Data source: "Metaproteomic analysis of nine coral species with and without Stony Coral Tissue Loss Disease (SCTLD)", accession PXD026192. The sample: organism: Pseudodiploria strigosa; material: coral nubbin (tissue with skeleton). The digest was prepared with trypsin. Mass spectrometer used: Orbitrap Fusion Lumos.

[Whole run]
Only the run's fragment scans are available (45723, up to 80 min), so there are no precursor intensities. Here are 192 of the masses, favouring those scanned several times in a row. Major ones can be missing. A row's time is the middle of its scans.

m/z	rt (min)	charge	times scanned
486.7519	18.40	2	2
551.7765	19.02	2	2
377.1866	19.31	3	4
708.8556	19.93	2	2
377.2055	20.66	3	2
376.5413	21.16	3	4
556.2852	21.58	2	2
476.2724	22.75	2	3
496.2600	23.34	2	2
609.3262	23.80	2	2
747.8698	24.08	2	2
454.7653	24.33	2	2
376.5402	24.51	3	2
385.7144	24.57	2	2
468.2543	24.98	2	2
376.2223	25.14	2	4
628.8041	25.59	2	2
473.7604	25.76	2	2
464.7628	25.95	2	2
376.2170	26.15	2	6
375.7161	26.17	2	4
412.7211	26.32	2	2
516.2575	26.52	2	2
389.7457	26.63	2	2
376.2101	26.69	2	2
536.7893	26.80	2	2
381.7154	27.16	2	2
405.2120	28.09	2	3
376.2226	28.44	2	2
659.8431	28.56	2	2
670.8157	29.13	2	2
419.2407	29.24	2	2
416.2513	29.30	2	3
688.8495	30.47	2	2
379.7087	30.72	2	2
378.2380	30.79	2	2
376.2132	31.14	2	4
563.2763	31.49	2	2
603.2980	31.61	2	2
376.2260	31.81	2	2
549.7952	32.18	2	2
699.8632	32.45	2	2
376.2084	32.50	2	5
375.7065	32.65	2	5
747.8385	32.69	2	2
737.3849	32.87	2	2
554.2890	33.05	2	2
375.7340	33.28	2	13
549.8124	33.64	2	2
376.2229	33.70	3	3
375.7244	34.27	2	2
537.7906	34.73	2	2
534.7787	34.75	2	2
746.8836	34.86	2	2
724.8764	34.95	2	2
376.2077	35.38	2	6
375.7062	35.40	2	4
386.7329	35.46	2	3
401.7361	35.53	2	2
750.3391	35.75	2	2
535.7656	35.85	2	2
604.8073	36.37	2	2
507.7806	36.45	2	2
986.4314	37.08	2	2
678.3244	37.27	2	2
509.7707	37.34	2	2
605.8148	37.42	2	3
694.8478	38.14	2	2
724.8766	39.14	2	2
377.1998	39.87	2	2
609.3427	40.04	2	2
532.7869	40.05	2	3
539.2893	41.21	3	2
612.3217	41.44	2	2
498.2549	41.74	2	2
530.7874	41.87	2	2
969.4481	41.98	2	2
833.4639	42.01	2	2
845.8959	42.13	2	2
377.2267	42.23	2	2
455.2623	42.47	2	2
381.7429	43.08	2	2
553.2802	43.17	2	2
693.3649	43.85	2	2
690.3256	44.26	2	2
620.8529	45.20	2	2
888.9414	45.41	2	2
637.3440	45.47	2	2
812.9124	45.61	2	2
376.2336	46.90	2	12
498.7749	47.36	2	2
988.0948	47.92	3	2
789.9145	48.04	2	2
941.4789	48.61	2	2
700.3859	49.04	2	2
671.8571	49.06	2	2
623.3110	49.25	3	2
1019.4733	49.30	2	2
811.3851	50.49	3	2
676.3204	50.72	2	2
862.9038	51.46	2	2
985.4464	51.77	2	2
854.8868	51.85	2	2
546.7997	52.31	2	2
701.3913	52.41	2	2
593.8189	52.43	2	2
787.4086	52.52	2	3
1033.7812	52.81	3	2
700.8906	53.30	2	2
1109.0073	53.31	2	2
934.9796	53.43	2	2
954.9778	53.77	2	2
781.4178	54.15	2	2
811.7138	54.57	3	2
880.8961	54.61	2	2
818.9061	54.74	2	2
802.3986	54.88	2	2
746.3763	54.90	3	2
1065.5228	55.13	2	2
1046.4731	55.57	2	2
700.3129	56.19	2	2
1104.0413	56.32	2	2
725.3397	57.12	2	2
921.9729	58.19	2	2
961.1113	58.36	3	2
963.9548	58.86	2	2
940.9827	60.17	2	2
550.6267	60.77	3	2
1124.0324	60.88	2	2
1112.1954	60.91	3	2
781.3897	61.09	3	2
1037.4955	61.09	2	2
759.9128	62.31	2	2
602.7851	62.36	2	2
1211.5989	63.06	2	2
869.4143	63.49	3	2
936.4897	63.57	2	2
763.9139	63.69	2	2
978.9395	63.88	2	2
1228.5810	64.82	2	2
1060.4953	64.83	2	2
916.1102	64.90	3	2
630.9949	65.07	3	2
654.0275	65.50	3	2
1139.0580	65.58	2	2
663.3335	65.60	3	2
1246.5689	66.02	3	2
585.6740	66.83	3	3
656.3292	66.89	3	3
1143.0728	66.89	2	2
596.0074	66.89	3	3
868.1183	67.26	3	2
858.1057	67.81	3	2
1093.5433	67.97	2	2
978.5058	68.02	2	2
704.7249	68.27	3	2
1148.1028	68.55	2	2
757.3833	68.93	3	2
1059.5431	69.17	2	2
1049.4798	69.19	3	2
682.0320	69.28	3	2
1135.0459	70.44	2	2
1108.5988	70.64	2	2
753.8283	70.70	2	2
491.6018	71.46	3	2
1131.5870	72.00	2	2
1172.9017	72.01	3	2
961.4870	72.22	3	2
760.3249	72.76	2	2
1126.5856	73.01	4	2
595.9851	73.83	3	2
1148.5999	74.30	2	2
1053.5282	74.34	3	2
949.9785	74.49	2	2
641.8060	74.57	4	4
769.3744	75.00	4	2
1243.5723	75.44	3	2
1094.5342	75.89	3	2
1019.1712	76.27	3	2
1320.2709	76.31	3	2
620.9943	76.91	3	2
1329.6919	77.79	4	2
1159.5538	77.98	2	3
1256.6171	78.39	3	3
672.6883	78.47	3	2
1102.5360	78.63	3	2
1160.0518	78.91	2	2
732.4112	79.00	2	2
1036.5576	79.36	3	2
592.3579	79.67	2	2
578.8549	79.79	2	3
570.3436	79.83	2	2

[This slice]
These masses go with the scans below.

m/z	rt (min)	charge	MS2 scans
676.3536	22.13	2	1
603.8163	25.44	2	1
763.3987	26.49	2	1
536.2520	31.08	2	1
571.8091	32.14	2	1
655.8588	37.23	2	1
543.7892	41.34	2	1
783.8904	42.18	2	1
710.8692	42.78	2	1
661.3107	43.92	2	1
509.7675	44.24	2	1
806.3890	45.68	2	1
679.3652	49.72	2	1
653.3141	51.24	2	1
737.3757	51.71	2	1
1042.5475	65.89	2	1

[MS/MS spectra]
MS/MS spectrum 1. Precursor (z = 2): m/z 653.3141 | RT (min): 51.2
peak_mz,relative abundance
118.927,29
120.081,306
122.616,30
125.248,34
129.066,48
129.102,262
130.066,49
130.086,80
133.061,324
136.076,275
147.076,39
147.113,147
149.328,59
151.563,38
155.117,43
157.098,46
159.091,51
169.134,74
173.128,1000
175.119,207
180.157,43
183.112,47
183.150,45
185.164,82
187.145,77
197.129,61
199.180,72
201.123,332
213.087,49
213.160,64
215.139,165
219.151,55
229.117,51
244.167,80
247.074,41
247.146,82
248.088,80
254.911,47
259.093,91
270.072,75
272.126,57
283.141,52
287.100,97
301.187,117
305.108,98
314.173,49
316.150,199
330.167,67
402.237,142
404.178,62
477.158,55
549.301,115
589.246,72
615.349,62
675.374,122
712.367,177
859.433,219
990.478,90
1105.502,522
Annotated peaks: 147.113 y1 +K, 244.167 y2 +P, 301.187 y3 +G, 402.237 y4 +T, 549.301 y5 +F, 712.367 y6 +Y, 859.433 y7 +F, 990.478 y8 +M, 1105.502 y9 +D, 201.123 b2 +TV, 316.150 b3 +D, 129.102 y1-18, 130.086 y1-17, 183.112 b2-18, 173.128 a2, 247.074 int(DM), 589.246 int(MFYF), 120.081 Imm-F, 136.076 Imm-Y
Suggested sequence: TVDMFYFTGPK (very high)

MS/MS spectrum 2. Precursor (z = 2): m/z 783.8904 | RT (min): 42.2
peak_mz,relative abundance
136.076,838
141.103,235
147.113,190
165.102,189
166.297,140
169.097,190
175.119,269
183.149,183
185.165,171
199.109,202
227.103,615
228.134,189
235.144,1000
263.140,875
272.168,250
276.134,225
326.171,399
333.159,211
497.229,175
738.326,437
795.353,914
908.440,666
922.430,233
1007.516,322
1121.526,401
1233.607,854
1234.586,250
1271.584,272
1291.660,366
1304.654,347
Annotated peaks: 147.113 y1 +K, 738.326 y6, 795.353 y7 +G, 908.440 y8 +L, 1007.516 y9 +V, 1233.607 y11 +PE, 1304.654 y12 +A, 263.140 b2 +YV, 235.144 a2, 141.103 int(AP-28), 169.097 int(AP), 199.109 int(PE-28), 227.103 int(PE), 326.171 int(PEV), 136.076 Imm-Y
Suggested sequence: YVAPEVLGPESYDK (very high)

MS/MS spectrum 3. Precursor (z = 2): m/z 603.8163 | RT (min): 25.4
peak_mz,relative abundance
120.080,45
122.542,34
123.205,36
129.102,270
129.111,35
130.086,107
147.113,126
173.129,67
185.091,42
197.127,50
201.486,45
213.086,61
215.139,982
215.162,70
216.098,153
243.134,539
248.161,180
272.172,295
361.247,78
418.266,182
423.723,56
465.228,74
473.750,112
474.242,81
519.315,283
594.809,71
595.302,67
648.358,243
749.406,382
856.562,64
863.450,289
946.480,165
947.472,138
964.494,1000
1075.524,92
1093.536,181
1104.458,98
Annotated peaks: 147.113 y1 +K, 248.161 y2 +T, 361.247 y3 +L, 418.266 y4 +G, 519.315 y5 +T, 648.358 y6 +Q(+0.98), 749.406 y7 +T, 863.450 y8 +N, 964.494 y9 +T, 1093.536 y10 +E, 243.134 b2 +LE, 129.102 y1-18, 130.086 y1-17, 946.480 y9-18, 947.472 y9-17, 473.750 y9-18^2, 474.242 y9-17^2, 1075.524 y10-18, 215.139 a2, 594.809 p-18^2, 595.302 p-17^2, 216.098 int(TN)
Suggested sequence: LETNTQ(+0.98)TGLTK (very high)

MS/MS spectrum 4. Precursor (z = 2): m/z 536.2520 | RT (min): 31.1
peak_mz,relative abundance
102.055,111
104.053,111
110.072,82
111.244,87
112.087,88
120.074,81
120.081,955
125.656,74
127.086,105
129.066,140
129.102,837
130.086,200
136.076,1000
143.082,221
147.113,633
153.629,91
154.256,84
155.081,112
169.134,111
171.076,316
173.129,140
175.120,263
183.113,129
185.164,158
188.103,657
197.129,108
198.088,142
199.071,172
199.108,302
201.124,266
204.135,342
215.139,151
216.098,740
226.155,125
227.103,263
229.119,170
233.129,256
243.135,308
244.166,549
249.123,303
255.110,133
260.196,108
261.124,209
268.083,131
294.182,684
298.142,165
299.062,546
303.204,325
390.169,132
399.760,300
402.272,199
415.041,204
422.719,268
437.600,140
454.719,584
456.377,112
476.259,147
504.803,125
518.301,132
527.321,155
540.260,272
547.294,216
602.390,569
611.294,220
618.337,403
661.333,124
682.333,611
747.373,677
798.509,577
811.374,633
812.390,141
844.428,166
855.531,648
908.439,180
Annotated peaks: 175.120 y1 +R, 540.260 y4 +FM(+15.99)A, 611.294 y5 +A, 682.333 y6 +A, 811.374 y7 +E, 908.439 y8 +P, 454.719 y8^2, 261.124 b2 +YP, 390.169 b3 +E, 476.259 y4-64, 618.337 y6-64, 844.428 y8-64, 422.719 y8-64^2, 233.129 a2, 298.142 int(PEA), 102.055 Imm-E, 104.053 Imm-M, 112.087 Imm-R-17, 120.081 Imm-F, 136.076 Imm-Y
Suggested sequence: YPEAAFM(+15.99)AR (very high)

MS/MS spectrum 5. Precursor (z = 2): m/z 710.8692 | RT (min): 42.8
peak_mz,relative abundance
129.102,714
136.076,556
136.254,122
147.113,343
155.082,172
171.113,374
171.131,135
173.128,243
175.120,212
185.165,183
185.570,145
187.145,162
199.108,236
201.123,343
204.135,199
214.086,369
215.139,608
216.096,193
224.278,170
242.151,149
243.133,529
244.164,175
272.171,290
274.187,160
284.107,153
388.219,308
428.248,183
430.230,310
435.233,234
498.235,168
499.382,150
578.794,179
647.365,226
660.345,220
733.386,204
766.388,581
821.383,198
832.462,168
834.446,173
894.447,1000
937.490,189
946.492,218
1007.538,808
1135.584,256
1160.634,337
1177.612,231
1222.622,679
Annotated peaks: 175.120 y1 +R, 272.171 y2 +P, 766.388 y6, 894.447 y7 +Q, 1007.538 y8 +L, 1135.584 y9 +Q, 1222.622 y10 +S, 660.345 y11^2 +P, 199.108 b2 +TP, 171.113 a2
Suggested sequence: TPSQLQSM(+15.99)IFPR (very high)

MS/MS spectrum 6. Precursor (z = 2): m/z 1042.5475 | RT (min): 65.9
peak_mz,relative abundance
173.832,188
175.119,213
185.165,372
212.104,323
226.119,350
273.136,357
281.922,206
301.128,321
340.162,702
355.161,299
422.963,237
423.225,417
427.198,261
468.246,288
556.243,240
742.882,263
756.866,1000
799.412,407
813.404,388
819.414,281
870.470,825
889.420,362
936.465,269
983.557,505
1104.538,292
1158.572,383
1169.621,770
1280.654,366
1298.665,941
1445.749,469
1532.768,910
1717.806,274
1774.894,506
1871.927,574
Annotated peaks: 870.470 y7, 983.557 y8 +L, 1169.621 y9 +W, 1298.665 y10 +E, 1445.749 y11 +F, 1532.768 y12 +S, 1774.894 y15 +GGQ, 1871.927 y16 +P, 936.465 y16^2, 1280.654 y10-18, 185.165 a2, 212.104 int(PGG), 226.119 int(PQ), 340.162 int(PGGQ), 355.161 int(PQE), 468.246 int(PQEI)
Suggested sequence: VLPGGQSFEWLRPQEILD (high)

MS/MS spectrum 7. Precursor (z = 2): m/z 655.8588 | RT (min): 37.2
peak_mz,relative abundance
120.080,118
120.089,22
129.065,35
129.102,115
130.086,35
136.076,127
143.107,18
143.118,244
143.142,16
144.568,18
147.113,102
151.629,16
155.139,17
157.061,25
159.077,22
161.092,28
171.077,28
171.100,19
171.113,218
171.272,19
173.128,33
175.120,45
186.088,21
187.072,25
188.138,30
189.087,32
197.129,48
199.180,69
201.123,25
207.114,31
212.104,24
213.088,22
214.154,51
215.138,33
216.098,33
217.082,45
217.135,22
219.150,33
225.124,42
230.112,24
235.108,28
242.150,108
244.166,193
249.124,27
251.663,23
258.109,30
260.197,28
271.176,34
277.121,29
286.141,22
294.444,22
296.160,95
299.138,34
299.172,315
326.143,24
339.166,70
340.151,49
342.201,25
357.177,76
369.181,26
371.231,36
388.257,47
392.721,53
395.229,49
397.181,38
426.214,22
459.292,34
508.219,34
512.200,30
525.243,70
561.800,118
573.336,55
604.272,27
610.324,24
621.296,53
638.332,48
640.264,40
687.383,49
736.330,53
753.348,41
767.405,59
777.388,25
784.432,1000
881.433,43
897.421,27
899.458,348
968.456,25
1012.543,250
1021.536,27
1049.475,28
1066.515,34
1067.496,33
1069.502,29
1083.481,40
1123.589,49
Annotated peaks: 147.113 y1 +K, 260.197 y2 +L, 388.257 y3 +Q, 459.292 y4 +A, 573.336 y5 +N, 687.383 y6 +N, 784.432 y7 +P, 392.721 y7^2, 899.458 y8 +D, 1012.543 y9 +L, 171.113 b2 +GL, 299.172 b3 +Q, 129.102 y1-18, 130.086 y1-17, 371.231 y3-17, 767.405 y7-17, 561.800 y10-18^2, 395.229 b4-17, 143.118 a2, 271.176 a3, 186.088 int(NA), 212.104 int(PN), 213.088 int(DP), 214.154 int(LQ-28), 242.150 int(LQ), 357.177 int(QLD), 397.181 int(PNNA), 525.243 int(PNNAQ)
Suggested sequence: GLQLDPNNAQLK (very high)

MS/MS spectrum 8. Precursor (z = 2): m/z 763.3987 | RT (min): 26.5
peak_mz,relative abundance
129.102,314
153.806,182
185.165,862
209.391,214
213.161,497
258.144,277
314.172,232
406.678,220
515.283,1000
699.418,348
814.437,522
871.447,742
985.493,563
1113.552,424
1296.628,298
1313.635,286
Annotated peaks: 515.283 y5, 814.437 y8 +PTT, 871.447 y9 +G, 985.493 y10 +N, 1113.552 y12 +GA, 1313.635 y14 +AE, 213.161 b2 +VI, 129.102 y1-18, 258.144 y2-18, 1296.628 y14-17, 185.165 a2, 314.172 int(IAE)
Suggested sequence: VIAEGANGPTTPAAEK (high)

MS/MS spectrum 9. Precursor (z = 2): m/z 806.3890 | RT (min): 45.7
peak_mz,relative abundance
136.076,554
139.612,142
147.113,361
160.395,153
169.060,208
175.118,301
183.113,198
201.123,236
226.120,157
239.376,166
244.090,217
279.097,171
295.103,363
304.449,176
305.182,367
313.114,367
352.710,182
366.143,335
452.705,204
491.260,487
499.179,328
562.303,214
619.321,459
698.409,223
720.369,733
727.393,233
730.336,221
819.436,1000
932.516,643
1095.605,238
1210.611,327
Annotated peaks: 147.113 y1 +K, 305.182 y3 +SA, 491.260 y4 +W, 562.303 y5 +A, 619.321 y6 +G, 720.369 y7 +T, 819.436 y8 +V, 932.516 y9 +I, 1210.611 y11 +DY, 244.090 b3 +EGG, 201.123 y2-17, 169.060 b2-18, 313.114 b4-18, 499.179 b6-18, 279.097 int(DY), 136.076 Imm-Y
Suggested sequence: EGGSADYIVTGAWSAK (very high)

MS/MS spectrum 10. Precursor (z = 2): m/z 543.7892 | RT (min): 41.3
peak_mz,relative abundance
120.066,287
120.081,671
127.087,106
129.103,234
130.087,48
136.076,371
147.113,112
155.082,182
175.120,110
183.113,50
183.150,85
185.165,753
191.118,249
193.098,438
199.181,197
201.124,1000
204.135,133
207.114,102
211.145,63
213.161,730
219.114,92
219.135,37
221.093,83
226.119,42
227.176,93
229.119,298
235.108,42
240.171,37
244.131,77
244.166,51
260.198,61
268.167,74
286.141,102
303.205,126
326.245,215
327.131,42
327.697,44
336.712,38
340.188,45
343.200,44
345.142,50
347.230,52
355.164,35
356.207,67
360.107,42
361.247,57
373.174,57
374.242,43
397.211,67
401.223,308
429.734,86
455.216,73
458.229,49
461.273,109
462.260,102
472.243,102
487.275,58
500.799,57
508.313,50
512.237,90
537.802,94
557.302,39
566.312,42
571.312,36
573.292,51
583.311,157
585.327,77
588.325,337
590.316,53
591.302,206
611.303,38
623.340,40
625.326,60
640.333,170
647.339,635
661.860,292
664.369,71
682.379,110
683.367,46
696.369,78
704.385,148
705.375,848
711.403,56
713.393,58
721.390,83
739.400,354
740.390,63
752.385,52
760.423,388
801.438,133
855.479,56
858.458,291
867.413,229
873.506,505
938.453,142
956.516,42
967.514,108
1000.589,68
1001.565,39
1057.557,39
Annotated peaks: 120.066 y1 +T, 219.135 y2 +V, 347.230 y3 +K, 462.260 y4 +D, 591.302 y5 +E, 704.385 y6 +L, 801.438 y7 +P, 401.223 y7^2, 858.458 y8 +G, 429.734 y8^2, 229.119 b2 +DL, 286.141 b3 +G, 625.326 b6 +PLE, 967.514 b9 +DKV, 573.292 y5-18, 201.124 a2, 268.167 int(LGP), 340.188 int(PLE), 343.200 int(DKV), 355.164 int(EDK-18), 373.174 int(EDK), 397.211 int(GPLE), 455.216 int(PLED), 472.243 int(EDKV), 583.311 int(PLEDK), 682.379 int(PLEDKV)
Suggested sequence: DLGPLEDKVT (very high)

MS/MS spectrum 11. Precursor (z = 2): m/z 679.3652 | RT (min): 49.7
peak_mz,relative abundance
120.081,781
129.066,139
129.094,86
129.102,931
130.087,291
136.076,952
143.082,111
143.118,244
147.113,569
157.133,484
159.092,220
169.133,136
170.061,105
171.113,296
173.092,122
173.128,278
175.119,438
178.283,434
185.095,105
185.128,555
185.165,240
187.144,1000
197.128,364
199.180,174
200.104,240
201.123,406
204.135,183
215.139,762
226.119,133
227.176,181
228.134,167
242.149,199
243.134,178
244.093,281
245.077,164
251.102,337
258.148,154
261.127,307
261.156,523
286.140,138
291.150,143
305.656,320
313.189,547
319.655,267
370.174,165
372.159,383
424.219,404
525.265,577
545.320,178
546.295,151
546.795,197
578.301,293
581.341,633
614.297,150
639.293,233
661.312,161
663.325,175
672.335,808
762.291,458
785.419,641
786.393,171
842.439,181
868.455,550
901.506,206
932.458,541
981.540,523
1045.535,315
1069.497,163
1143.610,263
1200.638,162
Annotated peaks: 147.113 y1 +K, 204.135 y2 +G, 261.156 y3 +G, 424.219 y4 +Y, 525.265 y5 +T, 672.335 y6 +F, 785.419 y7 +I, 932.458 y8 +M(+15.99), 1045.535 y9 +L, 185.128 b2 +LA, 313.189 b3 +Q, 129.102 y1-18, 130.087 y1-17, 868.455 y8-64, 981.540 y9-64, 578.301 y10-18^2, 157.133 a2, 120.081 Imm-F, 136.076 Imm-Y
Suggested sequence: LAQLM(+15.99)IFTYGGK (very high)

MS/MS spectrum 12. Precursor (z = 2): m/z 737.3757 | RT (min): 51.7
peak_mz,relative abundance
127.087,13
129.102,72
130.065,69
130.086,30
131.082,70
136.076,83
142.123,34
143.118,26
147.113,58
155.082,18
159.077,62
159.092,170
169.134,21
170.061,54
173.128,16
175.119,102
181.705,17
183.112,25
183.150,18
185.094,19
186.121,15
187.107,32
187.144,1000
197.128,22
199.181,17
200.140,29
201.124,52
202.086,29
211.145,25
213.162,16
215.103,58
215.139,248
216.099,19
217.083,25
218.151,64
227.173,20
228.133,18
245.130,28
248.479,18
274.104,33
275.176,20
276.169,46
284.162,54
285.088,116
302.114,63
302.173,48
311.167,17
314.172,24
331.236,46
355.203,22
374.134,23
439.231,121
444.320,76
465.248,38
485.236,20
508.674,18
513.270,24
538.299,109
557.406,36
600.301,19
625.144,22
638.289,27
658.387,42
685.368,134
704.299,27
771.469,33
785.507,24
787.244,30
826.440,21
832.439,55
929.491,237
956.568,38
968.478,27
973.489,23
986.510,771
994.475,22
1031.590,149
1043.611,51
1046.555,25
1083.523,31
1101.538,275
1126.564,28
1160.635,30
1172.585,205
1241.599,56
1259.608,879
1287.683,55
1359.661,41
Annotated peaks: 175.119 y1 +R, 276.169 y2 +T, 439.231 y3 +Y, 538.299 y4 +V, 685.368 y5 +F, 832.439 y6 +F, 929.491 y7 +P, 465.248 y7^2, 986.510 y8 +G, 1101.538 y9 +D, 1172.585 y10 +A, 1259.608 y11 +S, 215.139 b2 +TI, 302.173 b3 +S, 1083.523 y9-18, 1241.599 y11-18, 197.128 b2-18, 284.162 b3-18, 187.144 a2, 127.087 int(GP-28), 131.082 int(SA-28), 155.082 int(GP), 159.077 int(SA), 173.128 int(IS-28), 183.112 int(IS-18), 201.124 int(IS), 245.130 int(PF), 274.104 int(SAD), 136.076 Imm-Y
Suggested sequence: TISADGPFFVYTR (very high)

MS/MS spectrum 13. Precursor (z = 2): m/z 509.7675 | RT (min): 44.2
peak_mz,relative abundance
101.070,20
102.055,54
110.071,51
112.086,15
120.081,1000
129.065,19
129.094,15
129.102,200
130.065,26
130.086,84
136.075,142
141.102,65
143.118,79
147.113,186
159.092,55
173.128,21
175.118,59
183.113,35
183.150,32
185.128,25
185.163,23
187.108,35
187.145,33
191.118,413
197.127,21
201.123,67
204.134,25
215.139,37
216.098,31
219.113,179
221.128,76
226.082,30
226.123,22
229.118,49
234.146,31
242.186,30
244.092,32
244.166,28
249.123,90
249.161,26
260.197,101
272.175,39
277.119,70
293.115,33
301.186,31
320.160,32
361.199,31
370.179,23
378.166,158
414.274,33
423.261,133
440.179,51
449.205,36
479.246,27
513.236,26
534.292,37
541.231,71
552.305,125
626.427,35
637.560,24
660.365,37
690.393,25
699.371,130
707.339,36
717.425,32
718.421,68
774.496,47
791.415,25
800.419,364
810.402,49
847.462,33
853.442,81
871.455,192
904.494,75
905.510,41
Annotated peaks: 147.113 y1 +K, 260.197 y2 +L, 423.261 y3 +Y, 552.305 y4 +E, 699.371 y5 +F, 800.419 y6 +T, 871.455 y7 +A, 219.113 b2 +FA, 320.160 b3 +T, 129.102 y1-18, 130.086 y1-17, 242.186 y2-18, 534.292 y4-18, 853.442 y7-18, 191.118 a2, 221.128 int(TF-28), 249.123 int(TF), 277.119 int(FE), 293.115 int(EY), 378.166 int(TFE), 440.179 int(FEY), 449.205 int(ATFE), 541.231 int(TFEY), 102.055 Imm-E, 120.081 Imm-F, 136.075 Imm-Y
Suggested sequence: FATFEYLK (very high)

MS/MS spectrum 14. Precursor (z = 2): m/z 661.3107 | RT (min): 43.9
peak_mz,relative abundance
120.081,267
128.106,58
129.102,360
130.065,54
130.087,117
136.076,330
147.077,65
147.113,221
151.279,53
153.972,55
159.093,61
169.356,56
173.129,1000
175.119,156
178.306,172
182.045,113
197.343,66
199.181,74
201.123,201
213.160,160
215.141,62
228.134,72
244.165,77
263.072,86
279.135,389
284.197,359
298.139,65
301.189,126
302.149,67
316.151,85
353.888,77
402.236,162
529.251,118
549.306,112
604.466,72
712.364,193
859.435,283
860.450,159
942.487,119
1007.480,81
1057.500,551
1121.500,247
Against scan 1, this peptide measures about 15.99 Da heavier. Recurring here: scan 1's b3, y1, y2, y3, y4, y5, y6 and y7. Moved by the same mass: scan 1's y9 to 1121.500.
Annotated peaks: 147.113 y1 +K, 244.165 y2 +P, 301.189 y3 +G, 402.236 y4 +T, 549.306 y5 +F, 712.364 y6 +Y, 859.435 y7 +F, 1121.500 y9 +DM(+15.99), 201.123 b2 +TV, 316.151 b3 +D, 129.102 y1-18, 130.087 y1-17, 1057.500 y9-64, 298.139 b3-18, 173.129 a2, 263.072 int(DM(+15.99)), 120.081 Imm-F, 136.076 Imm-Y
Suggested sequence: TVDM(+15.99)FYFTGPK (very high)

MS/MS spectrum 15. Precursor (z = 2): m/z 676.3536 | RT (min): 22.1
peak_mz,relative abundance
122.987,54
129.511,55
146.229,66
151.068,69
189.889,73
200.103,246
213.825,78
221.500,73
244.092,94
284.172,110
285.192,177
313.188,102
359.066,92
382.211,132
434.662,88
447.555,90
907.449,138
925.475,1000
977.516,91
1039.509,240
Annotated peaks: 284.172 y2 +HK, 925.475 y8, 1039.509 y9 +N, 200.103 b3 +AAG, 313.188 b4 +L, 285.192 a4, 382.211 int(GLNP)
Suggested sequence: AAGLNPTQSEVHK (high)

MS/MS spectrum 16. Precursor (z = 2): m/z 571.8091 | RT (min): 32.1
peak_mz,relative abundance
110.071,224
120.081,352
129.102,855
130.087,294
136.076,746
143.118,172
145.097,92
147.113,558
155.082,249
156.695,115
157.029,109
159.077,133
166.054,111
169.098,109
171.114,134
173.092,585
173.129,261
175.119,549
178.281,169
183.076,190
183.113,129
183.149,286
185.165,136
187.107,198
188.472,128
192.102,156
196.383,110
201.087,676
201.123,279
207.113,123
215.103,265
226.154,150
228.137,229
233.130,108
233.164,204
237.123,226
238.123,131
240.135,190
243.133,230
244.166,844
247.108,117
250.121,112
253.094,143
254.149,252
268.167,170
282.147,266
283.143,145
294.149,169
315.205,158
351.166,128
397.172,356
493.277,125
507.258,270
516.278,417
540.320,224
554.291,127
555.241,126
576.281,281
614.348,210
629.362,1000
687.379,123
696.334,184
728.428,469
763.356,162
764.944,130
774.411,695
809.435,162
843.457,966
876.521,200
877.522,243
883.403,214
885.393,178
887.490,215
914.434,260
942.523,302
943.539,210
Annotated peaks: 147.113 y1 +K, 244.166 y2 +P, 315.205 y3 +A, 516.278 y5 +NS, 629.362 y6 +I, 728.428 y7 +V, 843.457 y8 +D, 942.523 y9 +V, 201.087 b2 +EA, 129.102 y1-18, 130.087 y1-17, 226.154 y2-18, 183.076 b2-18, 282.147 b3-18, 397.172 b4-18, 173.092 a2
Suggested sequence: EAVDVINSAPK (very high)

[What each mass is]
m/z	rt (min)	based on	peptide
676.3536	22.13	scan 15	AAGLNPTQSEVHK
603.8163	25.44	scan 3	LETNTQ(+0.98)TGLTK
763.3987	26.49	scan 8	VIAEGANGPTTPAAEK
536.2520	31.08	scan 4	YPEAAFM(+15.99)AR
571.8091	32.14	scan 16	EAVDVINSAPK
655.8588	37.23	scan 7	GLQLDPNNAQLK
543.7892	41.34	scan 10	DLGPLEDKVT
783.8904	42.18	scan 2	YVAPEVLGPESYDK
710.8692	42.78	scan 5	TPSQLQSM(+15.99)IFPR
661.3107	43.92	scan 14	TVDM(+15.99)FYFTGPK
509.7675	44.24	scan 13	FATFEYLK
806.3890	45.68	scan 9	EGGSADYIVTGAWSAK
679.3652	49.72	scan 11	LAQLM(+15.99)IFTYGGK
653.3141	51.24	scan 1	TVDMFYFTGPK
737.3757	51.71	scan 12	TISADGPFFVYTR
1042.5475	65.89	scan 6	VLPGGQSFEWLRPQEILD